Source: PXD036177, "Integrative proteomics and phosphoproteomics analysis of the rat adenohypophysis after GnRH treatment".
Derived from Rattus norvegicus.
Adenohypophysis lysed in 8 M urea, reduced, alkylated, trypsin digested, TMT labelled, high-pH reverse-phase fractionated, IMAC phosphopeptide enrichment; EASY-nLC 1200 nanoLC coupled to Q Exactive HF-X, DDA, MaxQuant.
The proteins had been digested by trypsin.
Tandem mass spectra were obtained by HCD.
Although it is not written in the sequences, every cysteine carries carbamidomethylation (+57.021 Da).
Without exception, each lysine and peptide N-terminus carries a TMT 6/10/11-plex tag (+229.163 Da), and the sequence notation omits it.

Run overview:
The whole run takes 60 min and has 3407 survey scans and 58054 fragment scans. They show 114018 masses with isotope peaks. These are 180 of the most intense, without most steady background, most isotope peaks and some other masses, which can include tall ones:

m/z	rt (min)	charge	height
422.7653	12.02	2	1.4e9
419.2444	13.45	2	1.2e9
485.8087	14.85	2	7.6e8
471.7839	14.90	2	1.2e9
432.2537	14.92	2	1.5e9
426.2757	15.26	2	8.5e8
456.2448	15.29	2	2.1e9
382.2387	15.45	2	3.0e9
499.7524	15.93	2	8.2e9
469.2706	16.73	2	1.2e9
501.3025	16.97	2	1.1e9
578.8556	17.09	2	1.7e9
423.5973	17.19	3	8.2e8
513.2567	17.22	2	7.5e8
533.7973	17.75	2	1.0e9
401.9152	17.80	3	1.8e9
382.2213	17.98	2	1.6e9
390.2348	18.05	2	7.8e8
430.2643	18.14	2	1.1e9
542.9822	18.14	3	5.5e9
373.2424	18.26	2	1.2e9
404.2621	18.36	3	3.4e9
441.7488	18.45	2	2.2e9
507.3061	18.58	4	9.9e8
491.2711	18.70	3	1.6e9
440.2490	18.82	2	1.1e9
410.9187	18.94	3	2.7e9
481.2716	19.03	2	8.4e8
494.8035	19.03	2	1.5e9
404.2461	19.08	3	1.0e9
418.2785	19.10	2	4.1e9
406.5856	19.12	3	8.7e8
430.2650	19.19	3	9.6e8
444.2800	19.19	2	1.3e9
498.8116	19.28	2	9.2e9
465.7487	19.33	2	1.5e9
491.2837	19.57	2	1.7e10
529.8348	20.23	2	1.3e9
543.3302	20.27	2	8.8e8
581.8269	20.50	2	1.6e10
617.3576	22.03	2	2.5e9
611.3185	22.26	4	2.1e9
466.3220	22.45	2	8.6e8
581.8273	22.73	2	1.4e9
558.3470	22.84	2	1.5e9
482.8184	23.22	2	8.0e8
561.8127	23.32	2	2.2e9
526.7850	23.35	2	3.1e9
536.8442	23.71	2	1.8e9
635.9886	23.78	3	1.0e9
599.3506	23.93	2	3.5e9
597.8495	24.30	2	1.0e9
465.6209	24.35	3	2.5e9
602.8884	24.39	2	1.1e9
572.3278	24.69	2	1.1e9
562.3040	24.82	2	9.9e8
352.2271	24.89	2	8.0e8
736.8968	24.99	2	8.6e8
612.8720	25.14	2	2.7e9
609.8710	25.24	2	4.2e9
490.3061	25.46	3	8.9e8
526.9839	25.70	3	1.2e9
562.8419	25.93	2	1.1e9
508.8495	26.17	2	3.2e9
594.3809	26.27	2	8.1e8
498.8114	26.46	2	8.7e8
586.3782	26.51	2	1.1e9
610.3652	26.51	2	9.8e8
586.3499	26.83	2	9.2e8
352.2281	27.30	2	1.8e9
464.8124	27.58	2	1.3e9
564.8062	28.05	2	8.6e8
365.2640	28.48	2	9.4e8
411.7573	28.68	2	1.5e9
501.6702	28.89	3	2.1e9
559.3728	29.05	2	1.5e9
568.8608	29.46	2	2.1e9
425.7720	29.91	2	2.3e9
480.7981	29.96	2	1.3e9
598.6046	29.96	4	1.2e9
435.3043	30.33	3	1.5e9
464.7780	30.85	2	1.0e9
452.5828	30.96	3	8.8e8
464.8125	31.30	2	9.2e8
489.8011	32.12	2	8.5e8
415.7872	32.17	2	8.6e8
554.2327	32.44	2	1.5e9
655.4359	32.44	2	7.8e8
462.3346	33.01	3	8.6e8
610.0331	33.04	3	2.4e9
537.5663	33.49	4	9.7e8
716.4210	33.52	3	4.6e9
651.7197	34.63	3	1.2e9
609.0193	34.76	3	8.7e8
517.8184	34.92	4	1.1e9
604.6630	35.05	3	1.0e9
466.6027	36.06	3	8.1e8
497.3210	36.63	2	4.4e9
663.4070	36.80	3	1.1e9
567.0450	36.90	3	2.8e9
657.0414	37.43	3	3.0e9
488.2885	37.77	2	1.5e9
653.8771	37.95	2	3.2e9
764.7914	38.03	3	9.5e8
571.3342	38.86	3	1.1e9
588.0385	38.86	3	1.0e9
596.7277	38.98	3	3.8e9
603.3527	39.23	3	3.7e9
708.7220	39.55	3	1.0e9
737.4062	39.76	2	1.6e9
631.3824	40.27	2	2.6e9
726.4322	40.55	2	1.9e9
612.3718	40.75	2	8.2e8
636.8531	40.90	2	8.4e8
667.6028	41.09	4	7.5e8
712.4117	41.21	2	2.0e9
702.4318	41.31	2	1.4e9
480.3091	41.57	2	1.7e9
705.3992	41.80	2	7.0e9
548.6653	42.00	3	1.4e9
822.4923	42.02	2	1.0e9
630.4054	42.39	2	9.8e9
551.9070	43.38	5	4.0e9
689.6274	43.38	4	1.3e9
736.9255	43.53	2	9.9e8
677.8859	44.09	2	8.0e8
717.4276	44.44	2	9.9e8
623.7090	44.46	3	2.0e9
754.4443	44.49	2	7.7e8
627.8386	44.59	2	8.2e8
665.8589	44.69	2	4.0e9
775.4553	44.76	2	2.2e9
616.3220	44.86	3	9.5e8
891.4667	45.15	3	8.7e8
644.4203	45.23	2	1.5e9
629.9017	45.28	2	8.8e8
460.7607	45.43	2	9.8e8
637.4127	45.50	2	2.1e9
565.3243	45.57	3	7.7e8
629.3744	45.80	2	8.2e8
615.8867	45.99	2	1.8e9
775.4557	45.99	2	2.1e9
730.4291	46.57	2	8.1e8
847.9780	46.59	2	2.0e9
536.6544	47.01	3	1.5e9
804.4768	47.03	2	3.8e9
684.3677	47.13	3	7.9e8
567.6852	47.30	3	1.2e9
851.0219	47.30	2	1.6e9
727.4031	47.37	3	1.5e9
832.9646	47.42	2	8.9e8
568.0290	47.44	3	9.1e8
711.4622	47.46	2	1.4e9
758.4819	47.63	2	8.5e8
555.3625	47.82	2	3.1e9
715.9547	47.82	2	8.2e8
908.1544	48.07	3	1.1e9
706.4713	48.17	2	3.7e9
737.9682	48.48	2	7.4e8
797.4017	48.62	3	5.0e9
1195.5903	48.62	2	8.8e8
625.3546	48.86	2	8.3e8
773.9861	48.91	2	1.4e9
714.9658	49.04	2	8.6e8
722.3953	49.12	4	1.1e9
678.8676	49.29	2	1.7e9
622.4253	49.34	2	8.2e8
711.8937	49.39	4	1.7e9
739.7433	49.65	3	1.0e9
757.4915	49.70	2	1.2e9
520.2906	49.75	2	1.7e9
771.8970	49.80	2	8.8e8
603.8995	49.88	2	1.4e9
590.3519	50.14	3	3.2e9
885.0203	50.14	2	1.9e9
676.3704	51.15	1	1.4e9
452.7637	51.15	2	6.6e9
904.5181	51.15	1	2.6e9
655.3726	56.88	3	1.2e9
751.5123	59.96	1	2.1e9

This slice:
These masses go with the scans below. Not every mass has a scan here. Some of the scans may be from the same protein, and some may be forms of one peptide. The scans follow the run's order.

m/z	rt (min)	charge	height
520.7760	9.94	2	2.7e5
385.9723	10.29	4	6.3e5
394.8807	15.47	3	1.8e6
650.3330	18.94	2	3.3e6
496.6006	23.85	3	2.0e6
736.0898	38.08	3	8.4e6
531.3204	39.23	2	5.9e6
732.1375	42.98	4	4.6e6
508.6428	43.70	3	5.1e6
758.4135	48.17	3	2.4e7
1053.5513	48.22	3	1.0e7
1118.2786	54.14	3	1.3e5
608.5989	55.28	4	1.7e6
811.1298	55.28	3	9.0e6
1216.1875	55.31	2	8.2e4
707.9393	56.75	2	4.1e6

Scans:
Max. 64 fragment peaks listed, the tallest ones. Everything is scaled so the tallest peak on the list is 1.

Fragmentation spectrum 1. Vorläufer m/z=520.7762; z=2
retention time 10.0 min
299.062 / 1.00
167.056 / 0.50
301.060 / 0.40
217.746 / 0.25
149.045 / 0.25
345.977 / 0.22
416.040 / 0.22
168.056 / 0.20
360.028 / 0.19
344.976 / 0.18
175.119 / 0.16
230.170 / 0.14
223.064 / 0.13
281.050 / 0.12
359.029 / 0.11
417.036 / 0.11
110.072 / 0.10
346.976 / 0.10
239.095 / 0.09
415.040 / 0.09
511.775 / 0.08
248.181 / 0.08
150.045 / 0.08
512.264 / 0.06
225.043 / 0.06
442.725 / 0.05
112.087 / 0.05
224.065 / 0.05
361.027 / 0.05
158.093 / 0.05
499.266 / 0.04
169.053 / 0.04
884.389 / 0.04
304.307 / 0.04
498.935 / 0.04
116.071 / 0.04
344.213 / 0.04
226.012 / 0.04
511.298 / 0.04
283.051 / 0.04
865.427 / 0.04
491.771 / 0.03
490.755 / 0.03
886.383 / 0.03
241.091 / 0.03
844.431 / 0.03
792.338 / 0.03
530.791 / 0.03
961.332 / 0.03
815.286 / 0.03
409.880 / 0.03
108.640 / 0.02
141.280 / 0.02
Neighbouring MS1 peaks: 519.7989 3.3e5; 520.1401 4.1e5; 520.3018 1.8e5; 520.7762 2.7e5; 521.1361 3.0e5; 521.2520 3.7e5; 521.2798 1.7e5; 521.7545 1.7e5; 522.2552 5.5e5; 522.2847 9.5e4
Ranking: unassigned

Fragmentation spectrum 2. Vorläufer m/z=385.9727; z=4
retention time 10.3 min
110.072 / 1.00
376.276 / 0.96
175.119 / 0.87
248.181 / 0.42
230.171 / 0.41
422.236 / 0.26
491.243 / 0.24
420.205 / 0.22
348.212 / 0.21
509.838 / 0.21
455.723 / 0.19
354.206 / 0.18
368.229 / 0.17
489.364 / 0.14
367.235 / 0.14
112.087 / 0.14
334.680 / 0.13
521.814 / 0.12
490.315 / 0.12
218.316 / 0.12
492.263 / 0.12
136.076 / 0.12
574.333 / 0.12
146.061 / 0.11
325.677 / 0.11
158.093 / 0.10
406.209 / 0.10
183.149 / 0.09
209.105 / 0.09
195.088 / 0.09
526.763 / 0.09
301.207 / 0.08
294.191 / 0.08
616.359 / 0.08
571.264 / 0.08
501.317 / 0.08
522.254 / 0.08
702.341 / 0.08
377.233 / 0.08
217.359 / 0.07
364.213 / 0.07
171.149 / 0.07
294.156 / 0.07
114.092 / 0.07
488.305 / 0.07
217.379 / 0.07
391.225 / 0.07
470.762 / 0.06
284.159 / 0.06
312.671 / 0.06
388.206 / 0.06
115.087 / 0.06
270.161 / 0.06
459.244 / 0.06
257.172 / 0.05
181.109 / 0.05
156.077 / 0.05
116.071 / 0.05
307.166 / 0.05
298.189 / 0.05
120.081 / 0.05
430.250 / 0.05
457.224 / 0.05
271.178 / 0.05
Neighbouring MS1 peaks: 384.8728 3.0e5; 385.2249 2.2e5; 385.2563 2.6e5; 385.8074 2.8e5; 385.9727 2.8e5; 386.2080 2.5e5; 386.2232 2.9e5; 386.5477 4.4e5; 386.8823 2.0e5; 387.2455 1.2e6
Ranking:
- TM(ox)SHHAAALK	0.98
Identified fragments: 376.276 is y1 | 489.364 is y2 | 702.341 is b4 | 420.205 is b5^2 | 455.723 is b6^2 | 491.243 is b7^2 | 526.763 is b8^2 | 110.072 is imm(H) | 230.171 is whole tag

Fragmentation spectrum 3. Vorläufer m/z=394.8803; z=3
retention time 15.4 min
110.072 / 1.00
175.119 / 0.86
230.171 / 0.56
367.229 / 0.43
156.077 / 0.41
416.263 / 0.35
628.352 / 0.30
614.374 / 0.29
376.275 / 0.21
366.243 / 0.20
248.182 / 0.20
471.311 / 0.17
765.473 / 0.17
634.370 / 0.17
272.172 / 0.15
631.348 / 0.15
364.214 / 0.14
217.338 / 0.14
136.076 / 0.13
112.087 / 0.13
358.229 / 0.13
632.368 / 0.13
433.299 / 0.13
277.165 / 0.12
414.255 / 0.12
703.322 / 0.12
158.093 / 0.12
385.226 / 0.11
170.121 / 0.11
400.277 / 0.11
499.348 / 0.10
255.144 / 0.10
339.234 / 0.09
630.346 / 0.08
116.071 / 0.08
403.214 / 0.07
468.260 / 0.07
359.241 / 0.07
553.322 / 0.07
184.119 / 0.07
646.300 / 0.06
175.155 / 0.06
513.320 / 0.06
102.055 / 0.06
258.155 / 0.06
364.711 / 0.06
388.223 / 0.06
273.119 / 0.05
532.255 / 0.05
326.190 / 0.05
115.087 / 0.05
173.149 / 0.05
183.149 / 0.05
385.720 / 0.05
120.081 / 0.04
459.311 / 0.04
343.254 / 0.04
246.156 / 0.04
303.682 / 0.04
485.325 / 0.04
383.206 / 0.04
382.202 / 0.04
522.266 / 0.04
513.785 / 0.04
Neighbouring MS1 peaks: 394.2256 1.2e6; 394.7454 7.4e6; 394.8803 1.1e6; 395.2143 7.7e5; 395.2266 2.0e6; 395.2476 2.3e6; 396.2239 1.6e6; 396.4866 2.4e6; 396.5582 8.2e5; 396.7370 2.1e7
Ranking:
- HLGNEMPR	0.99
Identified fragments: 175.119 is y1 | 272.172 is y2 | 403.214 is y3 | 532.255 is y4 | 646.300 is y5 | 703.322 is y6 | 367.229 is b1 | 184.119 is b1^2 | 326.190 is b4^2 | 158.093 is y1-17 | 255.144 is y2-17 | 382.202 is b5-17^2 | 339.234 is a1 | 102.055 is imm(E) | 110.072 is imm(H) | 112.087 is imm(R-17) | 230.171 is whole tag

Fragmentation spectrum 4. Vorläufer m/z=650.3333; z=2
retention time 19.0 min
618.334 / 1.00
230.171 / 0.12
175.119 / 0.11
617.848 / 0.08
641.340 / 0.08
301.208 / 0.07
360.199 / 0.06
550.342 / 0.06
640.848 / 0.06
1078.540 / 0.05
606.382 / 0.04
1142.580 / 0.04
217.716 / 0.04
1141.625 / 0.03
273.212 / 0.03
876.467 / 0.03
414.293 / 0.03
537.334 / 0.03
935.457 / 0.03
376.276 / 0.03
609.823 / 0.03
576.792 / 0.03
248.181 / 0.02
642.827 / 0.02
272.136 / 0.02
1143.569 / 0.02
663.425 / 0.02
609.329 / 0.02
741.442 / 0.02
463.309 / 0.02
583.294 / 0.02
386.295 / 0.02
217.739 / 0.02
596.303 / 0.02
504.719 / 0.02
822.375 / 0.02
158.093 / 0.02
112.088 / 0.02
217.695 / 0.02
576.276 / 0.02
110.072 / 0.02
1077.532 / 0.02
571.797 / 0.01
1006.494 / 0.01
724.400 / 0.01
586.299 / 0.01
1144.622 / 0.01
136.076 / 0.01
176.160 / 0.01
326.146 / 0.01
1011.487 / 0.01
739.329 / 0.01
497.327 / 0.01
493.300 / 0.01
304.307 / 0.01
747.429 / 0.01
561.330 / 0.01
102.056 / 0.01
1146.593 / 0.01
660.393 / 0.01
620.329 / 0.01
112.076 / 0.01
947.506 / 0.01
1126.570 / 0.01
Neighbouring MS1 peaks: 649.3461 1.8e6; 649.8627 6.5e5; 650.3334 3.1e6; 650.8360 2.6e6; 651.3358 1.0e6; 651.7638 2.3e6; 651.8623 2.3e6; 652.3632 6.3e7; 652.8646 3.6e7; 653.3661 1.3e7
Ranking:
- ALM(ox)YSEANR	0.99
Identified fragments: 175.119 is y1 | 360.199 is y3 | 576.276 is y5 | 301.208 is b1 | 414.293 is b2 | 561.330 is b3 | 724.400 is b4 | 158.093 is y1-17 | 272.136 is y2-17 | 822.375 is y7-64 | 935.457 is y8-64 | 497.327 is b3-64 | 660.393 is b4-64 | 747.429 is b5-64 | 876.467 is b6-64 | 947.506 is b7-64 | 273.212 is a1 | 386.295 is a2 | 618.334 is precursor-64^2 | 102.056 is imm(E) | 112.088 is imm(R-17) | 136.076 is imm(Y) | 230.171 is whole tag

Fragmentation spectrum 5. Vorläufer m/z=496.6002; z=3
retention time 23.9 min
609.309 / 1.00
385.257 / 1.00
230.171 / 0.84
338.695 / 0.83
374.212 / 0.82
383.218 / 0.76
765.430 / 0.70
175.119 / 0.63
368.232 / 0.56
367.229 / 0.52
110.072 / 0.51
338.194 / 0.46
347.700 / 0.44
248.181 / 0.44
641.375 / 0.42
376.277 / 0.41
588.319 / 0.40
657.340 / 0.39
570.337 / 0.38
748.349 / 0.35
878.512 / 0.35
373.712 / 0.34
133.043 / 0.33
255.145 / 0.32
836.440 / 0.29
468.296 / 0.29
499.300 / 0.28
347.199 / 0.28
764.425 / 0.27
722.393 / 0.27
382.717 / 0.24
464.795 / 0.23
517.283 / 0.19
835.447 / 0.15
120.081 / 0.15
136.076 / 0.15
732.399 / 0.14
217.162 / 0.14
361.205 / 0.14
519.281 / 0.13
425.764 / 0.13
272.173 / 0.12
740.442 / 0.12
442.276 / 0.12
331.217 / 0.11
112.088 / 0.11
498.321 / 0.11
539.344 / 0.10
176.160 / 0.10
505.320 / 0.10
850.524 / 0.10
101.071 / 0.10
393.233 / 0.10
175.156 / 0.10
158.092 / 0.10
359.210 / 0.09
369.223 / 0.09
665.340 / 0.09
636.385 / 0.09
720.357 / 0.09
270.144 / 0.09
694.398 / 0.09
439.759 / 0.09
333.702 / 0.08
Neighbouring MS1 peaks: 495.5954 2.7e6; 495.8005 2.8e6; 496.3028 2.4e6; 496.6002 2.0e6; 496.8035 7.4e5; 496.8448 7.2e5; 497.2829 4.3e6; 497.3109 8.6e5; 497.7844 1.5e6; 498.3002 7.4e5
Ranking:
- SEAACVAAGPGIR	0.98
Identified fragments: 175.119 is y1 | 442.276 is y4 | 499.300 is y5 | 570.337 is y6 | 641.375 is y7 | 740.442 is y8 | 517.283 is b3 | 588.319 is b4 | 748.349 is b5 | 158.092 is y1-17 | 720.357 is a5 | 112.088 is imm(R-17) | 133.043 is imm(C(cam)) | 230.171 is whole tag

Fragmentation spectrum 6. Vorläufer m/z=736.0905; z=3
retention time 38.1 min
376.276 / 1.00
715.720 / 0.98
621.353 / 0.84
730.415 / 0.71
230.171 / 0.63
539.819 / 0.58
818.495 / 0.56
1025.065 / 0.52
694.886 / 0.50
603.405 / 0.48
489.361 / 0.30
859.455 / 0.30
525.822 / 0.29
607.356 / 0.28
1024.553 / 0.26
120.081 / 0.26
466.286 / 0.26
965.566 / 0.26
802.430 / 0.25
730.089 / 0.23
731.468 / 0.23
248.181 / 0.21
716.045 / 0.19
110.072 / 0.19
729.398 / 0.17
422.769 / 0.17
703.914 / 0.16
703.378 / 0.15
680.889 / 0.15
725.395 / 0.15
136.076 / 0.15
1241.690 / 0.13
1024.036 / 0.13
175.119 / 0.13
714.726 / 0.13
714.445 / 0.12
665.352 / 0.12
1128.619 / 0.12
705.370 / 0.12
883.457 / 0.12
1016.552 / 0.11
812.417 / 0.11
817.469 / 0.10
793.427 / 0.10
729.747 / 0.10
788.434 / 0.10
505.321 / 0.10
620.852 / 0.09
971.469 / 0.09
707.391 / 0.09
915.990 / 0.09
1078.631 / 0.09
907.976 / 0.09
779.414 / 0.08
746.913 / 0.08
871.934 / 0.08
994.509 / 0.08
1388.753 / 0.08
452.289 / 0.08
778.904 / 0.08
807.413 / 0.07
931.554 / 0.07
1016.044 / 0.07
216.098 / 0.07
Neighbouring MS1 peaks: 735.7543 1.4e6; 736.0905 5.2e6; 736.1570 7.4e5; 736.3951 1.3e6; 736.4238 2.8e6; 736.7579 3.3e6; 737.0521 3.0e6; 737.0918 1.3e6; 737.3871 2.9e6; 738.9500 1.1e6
Ranking:
- KQESFYFSQNIK	0.99
Identified fragments: 376.276 is y1 | 489.361 is y2 | 603.405 is y3 | 731.468 is y4 | 818.495 is y5 | 965.566 is y6 | 1128.619 is y7 | 422.769 is b3^2 | 931.554 is b4 | 466.286 is b4^2 | 1078.631 is b5 | 539.819 is b5^2 | 1241.690 is b6 | 621.353 is b6^2 | 1388.753 is b7 | 694.886 is b7^2 | 802.430 is b9^2 | 859.455 is b10^2 | 915.990 is b11^2 | 714.445 is y4-17 | 729.398 is b8-18^2 | 793.427 is b9-18^2 | 730.089 is precursor-18^3 | 730.415 is precursor-17^3 | 216.098 is internal SQ | 120.081 is imm(F) | 136.076 is imm(Y) | 230.171 is whole tag

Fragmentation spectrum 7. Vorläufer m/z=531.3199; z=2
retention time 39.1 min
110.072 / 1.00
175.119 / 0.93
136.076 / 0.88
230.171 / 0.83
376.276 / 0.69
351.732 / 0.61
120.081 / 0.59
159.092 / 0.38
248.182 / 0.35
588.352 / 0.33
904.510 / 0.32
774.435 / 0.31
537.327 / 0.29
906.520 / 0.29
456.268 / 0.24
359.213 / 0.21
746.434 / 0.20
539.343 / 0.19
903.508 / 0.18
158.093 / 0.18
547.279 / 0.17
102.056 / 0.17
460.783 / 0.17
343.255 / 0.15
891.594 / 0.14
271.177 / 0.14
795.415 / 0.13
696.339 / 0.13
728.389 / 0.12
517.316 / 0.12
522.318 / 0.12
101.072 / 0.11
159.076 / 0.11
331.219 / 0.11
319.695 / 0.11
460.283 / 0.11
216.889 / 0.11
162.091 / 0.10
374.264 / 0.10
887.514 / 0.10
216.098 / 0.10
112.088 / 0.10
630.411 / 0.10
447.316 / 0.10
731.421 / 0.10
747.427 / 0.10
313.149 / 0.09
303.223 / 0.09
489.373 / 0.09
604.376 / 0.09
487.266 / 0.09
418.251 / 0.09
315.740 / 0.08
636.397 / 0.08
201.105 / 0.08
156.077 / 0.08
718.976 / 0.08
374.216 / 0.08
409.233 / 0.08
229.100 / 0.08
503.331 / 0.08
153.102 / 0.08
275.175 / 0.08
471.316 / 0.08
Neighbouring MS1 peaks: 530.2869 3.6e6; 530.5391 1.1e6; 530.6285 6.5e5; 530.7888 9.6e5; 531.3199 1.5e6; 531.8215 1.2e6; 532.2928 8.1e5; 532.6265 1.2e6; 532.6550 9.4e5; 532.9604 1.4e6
Ranking:
- TSIGWLR	0.95
Identified fragments: 175.119 is y1 | 731.421 is y6 | 331.219 is b1 | 418.251 is b2 | 588.352 is b4 | 774.435 is b5 | 887.514 is b6 | 158.093 is y1-17 | 271.177 is y2-17 | 303.223 is a1 | 522.318 is precursor-18^2 | 112.088 is imm(R-17) | 159.092 is imm(W) | 230.171 is whole tag

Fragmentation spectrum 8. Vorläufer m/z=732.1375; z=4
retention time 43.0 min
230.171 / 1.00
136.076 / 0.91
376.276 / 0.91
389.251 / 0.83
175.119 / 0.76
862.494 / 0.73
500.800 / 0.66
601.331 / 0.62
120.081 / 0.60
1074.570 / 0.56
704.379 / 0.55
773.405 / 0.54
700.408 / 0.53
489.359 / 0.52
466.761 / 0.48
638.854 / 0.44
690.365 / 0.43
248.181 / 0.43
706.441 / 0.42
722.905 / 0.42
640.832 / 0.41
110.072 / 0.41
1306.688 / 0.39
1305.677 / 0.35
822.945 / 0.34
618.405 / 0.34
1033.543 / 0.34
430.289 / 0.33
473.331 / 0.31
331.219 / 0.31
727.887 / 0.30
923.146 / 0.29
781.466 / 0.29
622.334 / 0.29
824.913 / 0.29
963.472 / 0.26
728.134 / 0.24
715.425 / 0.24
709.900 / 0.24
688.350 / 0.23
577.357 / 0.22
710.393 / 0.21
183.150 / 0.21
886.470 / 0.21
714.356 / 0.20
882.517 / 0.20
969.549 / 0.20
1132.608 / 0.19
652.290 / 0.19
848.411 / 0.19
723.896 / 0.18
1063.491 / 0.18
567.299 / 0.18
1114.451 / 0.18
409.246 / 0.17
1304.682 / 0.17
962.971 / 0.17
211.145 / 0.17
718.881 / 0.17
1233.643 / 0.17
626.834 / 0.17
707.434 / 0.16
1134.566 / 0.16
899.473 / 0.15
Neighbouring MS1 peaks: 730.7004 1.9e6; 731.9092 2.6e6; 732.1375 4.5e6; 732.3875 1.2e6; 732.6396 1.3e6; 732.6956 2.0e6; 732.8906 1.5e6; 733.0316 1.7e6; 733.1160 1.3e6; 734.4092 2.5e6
Ranking:
- DKDDNSFVGPDFEPWANKR picked at isotope +1	0.99
Identified fragments: 175.119 is y1 | 500.800 is y6^2 | 638.854 is y8^2 | 773.405 is y11^2 | 822.945 is y12^2 | 409.246 is b3^2 | 466.761 is b4^2 | 567.299 is b6^2 | 640.832 is b7^2 | 690.365 is b8^2 | 718.881 is b9^2 | 824.913 is b11^2 | 962.971 is b13^2 | 120.081 is imm(F) | 230.171 is whole tag | 963.472 is b13^2+i

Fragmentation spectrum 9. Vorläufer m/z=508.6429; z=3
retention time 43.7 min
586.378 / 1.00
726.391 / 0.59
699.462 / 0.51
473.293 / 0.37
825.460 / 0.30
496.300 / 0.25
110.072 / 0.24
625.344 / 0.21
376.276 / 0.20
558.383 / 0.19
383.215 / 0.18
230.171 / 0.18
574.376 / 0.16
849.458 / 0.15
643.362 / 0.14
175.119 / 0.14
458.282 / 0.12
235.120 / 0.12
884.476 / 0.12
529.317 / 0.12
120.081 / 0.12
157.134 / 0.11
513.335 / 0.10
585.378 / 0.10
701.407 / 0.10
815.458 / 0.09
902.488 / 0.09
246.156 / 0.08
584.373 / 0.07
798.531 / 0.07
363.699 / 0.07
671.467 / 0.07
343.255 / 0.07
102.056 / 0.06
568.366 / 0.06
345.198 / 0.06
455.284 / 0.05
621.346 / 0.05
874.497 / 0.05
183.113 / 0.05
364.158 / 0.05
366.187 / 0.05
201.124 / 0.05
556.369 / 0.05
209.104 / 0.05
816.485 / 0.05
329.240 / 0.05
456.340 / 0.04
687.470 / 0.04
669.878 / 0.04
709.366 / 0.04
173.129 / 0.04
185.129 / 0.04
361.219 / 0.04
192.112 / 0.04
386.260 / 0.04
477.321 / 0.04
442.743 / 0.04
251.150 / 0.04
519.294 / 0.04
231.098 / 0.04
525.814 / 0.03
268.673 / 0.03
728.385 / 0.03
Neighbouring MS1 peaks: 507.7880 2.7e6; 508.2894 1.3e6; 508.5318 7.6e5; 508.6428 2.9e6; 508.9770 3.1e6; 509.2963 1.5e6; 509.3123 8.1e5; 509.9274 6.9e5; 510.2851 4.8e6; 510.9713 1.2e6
Ranking:
- VGSLIVTELHAR	0.99
Identified fragments: 175.119 is y1 | 246.156 is y2 | 383.215 is y3 | 192.112 is y3^2 | 496.300 is y4 | 625.344 is y5 | 726.391 is y6 | 363.699 is y6^2 | 825.460 is y7 | 329.240 is b1 | 386.260 is b2 | 473.293 is b3 | 586.378 is b4 | 699.462 is b5 | 798.531 is b6 | 366.187 is y3-17 | 709.366 is y6-17 | 455.284 is b3-18 | 568.366 is b4-18 | 558.383 is a4 | 671.467 is a5 | 173.129 is internal SL-28 | 183.113 is internal SL-18 | 201.124 is internal SL | 209.104 is internal HA | 231.098 is internal TE | 251.150 is internal LH | 102.056 is imm(E) | 110.072 is imm(H) | 230.171 is whole tag

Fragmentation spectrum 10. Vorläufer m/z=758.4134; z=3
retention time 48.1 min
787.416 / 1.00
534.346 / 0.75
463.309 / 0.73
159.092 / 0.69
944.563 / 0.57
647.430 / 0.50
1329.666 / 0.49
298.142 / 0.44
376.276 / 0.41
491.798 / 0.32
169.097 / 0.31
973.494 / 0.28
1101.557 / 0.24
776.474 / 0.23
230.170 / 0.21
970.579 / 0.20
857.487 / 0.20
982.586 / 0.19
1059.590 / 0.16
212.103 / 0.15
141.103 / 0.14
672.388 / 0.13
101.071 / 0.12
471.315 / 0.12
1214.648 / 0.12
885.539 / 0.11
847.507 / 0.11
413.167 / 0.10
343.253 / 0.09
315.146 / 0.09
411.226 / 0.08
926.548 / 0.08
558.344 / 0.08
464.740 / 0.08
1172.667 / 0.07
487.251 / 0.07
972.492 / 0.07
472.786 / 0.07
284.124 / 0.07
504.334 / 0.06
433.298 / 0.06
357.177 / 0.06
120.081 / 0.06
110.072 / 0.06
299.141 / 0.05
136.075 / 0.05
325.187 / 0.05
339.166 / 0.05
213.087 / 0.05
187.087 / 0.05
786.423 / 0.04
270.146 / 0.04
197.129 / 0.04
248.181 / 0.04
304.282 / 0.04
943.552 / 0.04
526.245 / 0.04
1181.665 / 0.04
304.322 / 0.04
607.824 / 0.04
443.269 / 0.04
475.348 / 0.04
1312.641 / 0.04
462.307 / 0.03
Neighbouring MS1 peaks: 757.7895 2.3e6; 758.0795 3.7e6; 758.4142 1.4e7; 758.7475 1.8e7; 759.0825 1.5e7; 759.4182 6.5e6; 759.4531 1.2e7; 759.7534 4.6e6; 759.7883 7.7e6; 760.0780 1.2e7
Ranking:
- LGASNDWQLDPAELASK	0.99
Identified fragments: 376.276 is y1 | 463.309 is y2 | 534.346 is y3 | 647.430 is y4 | 776.474 is y5 | 847.507 is y6 | 944.563 is y7 | 472.786 is y7^2 | 1059.590 is y8 | 1172.667 is y9 | 343.253 is b1 | 471.315 is b3 | 558.344 is b4 | 672.388 is b5 | 787.416 is b6 | 973.494 is b7 | 1101.557 is b8 | 1214.648 is b9 | 1329.666 is b10 | 926.548 is y7-18 | 1312.641 is b10-17 | 141.103 is internal PA-28 | 169.097 is internal PA | 213.087 is internal DP | 284.124 is internal DPA | 298.142 is internal PAE | 315.146 is internal WQ | 357.177 is internal QLD | 411.226 is internal PAEL | 413.167 is internal DPAE | 101.071 is imm(Q) | 159.092 is imm(W) | 230.170 is whole tag

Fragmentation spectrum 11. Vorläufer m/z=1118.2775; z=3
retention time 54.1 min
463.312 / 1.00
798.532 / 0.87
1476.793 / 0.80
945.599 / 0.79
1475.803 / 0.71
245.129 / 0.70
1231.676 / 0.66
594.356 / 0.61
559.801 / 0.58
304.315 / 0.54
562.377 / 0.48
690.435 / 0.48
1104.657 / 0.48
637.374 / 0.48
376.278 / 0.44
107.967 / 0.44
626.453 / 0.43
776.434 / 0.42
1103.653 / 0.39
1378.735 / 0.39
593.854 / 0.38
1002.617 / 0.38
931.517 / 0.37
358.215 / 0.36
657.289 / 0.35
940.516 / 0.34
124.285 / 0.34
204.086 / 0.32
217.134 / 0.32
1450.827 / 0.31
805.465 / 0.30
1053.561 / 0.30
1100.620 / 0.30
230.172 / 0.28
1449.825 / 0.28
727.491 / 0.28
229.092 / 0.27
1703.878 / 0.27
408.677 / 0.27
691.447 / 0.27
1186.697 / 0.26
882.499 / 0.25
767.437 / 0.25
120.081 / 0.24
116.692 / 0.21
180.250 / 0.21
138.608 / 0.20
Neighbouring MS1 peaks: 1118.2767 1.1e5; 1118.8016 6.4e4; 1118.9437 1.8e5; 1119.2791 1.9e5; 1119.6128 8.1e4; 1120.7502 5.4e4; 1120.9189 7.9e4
Ranking:
- LLGLTAFGTTSSATVNNPFLPSEDQVSK	0.99
Identified fragments: 376.278 is y1 | 463.312 is y2 | 562.377 is y3 | 690.435 is y4 | 805.465 is y5 | 559.801 is y8^2 | 1231.676 is y9 | 1378.735 is y10 | 1475.803 is y11 | 1703.878 is y13 | 626.453 is b4 | 727.491 is b5 | 798.532 is b6 | 945.599 is b7 | 1002.617 is b8 | 1103.653 is b9 | 1449.825 is b13 | 1186.697 is b10-18 | 217.134 is internal PF-28 | 229.092 is internal NN | 245.129 is internal PF | 358.215 is internal PFL | 120.081 is imm(F) | 230.172 is whole tag | 1104.657 is b9+i | 1450.827 is b13+i

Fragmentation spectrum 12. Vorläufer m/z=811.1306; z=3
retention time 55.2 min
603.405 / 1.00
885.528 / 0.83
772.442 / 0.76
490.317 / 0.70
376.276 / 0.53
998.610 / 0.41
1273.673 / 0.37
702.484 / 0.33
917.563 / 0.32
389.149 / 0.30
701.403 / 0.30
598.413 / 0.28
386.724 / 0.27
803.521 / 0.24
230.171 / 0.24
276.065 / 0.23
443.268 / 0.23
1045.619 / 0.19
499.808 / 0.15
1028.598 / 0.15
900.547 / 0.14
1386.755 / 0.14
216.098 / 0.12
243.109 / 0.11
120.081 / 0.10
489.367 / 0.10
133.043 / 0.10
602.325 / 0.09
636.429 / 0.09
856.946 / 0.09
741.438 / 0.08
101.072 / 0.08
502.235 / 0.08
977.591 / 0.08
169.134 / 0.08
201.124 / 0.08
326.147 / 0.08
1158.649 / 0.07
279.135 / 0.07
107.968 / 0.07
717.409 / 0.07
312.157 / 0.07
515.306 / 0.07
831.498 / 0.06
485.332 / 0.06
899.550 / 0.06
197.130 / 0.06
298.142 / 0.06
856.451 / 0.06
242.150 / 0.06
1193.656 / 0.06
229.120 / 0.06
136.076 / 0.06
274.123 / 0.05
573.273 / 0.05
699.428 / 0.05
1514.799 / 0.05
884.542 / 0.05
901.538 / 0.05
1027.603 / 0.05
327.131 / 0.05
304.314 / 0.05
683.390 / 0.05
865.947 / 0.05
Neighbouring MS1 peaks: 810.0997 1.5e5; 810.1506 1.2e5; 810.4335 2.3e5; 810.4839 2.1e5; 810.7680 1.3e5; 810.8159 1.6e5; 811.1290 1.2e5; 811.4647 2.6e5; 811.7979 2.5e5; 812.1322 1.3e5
Ranking:
- VDASVALLCDIQNTVINK	0.99
Identified fragments: 376.276 is y1 | 490.317 is y2 | 603.405 is y3 | 702.484 is y4 | 803.521 is y5 | 917.563 is y6 | 1045.619 is y7 | 515.306 is b3 | 701.403 is b5 | 772.442 is b6 | 885.528 is b7 | 998.610 is b8 | 1158.649 is b9 | 1273.673 is b10 | 1386.755 is b11 | 1514.799 is b12 | 899.550 is y6-18 | 900.547 is y6-17 | 1027.603 is y7-18 | 1028.598 is y7-17 | 683.390 is b5-18 | 201.124 is internal TV | 216.098 is internal NT | 229.120 is internal DI | 242.150 is internal IQ | 243.109 is internal QN | 274.123 is internal LC | 276.065 is internal CD | 389.149 is internal LCD | 502.235 is internal LLCD | 101.072 is imm(Q) | 133.043 is imm(C(cam)) | 230.171 is whole tag

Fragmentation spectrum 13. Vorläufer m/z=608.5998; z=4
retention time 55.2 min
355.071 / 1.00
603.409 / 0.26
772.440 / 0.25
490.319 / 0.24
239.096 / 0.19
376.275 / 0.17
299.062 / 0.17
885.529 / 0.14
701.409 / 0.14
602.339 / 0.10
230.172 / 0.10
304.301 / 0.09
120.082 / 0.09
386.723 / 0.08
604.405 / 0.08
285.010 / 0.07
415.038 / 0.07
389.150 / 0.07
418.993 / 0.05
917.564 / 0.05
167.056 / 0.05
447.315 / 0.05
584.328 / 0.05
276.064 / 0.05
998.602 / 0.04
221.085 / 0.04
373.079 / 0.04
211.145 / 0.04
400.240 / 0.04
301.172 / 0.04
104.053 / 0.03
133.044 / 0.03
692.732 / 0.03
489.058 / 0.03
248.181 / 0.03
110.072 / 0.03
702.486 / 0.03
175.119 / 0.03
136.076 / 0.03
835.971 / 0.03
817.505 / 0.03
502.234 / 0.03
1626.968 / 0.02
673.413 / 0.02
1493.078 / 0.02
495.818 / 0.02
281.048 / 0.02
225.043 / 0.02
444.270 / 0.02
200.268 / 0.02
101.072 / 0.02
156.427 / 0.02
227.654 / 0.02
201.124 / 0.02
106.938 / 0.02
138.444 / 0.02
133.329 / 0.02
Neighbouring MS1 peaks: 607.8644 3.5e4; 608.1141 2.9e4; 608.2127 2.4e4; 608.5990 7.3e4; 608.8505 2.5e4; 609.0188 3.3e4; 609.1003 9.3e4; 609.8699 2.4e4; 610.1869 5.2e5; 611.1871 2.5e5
Same neutral mass as scan 12, at another charge and at about the same time. Recurring here: scan 12's b5, b6, b7, b8, y1, y2, y3 and y6.
Ranking:
- VDASVALLCDIQNTVINK	0.99
Identified fragments: 376.275 is y1 | 490.319 is y2 | 603.409 is y3 | 917.564 is y6 | 444.270 is b2 | 602.339 is b4 | 701.409 is b5 | 772.440 is b6 | 885.529 is b7 | 998.602 is b8 | 584.328 is b4-18 | 673.413 is a5 | 389.150 is internal LCD | 502.234 is internal LLCD | 101.072 is imm(Q) | 133.044 is imm(C(cam)) | 230.172 is whole tag

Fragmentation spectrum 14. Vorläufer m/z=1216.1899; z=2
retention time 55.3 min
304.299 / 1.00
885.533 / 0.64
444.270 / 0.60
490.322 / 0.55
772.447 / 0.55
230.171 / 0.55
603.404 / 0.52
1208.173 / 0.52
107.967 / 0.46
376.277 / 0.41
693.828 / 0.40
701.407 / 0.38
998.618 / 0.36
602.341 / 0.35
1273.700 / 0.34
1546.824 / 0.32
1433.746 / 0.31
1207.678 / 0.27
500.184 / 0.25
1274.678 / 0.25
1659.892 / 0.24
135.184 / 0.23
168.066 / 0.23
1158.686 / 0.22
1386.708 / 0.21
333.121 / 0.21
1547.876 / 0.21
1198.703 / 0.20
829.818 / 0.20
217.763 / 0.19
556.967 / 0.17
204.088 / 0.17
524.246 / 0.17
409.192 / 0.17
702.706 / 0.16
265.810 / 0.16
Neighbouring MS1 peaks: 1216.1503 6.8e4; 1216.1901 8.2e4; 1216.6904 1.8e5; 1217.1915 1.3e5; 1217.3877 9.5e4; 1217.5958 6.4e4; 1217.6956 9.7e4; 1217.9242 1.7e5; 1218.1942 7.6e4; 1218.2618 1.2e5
The same neutral mass as scan 12, in a different charge state and at about the same time. The peaks in common include that scan's b5, b6, b7, b8, y1, y2 and y3.
Ranking:
- VDASVALLCDIQNTVINK	0.99
Identified fragments: 376.277 is y1 | 490.322 is y2 | 603.404 is y3 | 1158.686 is y8 | 1433.746 is y10 | 1546.824 is y11 | 444.270 is b2 | 602.341 is b4 | 701.407 is b5 | 772.447 is b6 | 885.533 is b7 | 998.618 is b8 | 1207.678 is precursor-17^2 | 230.171 is whole tag | 1208.173 is precursor-17^2+i

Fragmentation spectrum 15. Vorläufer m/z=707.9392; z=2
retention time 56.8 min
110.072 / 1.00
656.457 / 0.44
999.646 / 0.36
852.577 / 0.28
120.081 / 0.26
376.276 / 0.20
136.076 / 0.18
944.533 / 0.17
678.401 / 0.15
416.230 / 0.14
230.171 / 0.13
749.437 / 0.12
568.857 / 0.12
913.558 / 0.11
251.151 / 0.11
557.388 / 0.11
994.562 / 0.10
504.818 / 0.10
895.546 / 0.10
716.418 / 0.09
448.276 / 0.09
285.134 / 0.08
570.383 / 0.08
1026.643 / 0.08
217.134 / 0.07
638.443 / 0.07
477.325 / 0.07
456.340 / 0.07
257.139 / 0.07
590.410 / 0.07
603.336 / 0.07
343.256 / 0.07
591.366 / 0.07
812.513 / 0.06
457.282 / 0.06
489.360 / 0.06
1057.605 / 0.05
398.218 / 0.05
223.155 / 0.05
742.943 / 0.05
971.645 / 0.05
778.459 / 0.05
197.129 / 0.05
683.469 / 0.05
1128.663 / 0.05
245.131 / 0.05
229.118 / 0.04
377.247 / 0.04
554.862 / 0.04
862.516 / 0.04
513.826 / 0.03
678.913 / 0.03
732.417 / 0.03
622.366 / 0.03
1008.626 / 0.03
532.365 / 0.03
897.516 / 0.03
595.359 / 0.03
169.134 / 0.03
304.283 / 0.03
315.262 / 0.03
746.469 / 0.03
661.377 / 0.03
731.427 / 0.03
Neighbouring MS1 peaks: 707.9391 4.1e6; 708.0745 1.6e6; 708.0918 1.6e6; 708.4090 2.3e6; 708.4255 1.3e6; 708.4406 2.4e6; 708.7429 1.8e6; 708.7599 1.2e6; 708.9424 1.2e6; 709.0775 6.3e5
Ranking:
- IITVPVFHLF	0.99
Identified fragments: 416.230 is y3 | 343.256 is b1 | 456.340 is b2 | 557.388 is b3 | 656.457 is b4 | 852.577 is b6 | 999.646 is b7 | 568.857 is b8^2 | 398.218 is y3-18 | 638.443 is b4-18 | 315.262 is a1 | 169.134 is internal VP-28 | 197.129 is internal VP | 223.155 is internal HL-28 | 251.151 is internal HL | 257.139 is internal FH-28 | 285.134 is internal FH | 110.072 is imm(H) | 120.081 is imm(F) | 230.171 is whole tag

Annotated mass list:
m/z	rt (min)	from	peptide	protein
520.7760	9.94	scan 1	unassigned	-
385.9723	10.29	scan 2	TM(ox)SHHAAALK	Birc6
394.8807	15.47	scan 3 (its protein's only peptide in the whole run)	HLGNEMPR	Nr5a1 (rests on one peptide)
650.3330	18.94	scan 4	ALM(ox)YSEANR	Birc6
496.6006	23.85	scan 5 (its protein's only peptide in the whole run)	SEAACVAAGPGIR	Atrn (rests on one peptide)
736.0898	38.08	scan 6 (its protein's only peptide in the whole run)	KQESFYFSQNIK	Appl2 (rests on one peptide)
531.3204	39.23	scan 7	TSIGWLR	Birc6
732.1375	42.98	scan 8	DKDDNSFVGPDFEPWANKR picked at isotope +1	Vps35l
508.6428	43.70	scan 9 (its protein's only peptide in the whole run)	VGSLIVTELHAR	Paep (rests on one peptide)
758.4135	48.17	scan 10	LGASNDWQLDPAELASK	Kyat1
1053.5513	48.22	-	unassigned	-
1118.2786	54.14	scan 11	LLGLTAFGTTSSATVNNPFLPSEDQVSK	Birc6
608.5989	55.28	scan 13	VDASVALLCDIQNTVINK	Acadsb
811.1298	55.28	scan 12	VDASVALLCDIQNTVINK	Acadsb
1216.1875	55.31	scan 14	VDASVALLCDIQNTVINK	Acadsb
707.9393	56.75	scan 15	IITVPVFHLF	Birc6

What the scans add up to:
- Scans 2, 4, 7, 11 and 15: 5 peptides of Dual E2 ubiquitin-conjugating enzyme/E3 ubiquitin-protein ligase BIRC6 (Birc6, A0A0G2JZ53). These scans cover residues 341-349, 3388-3422, 4050-4059 and 4881-4890 of its 4949 residues.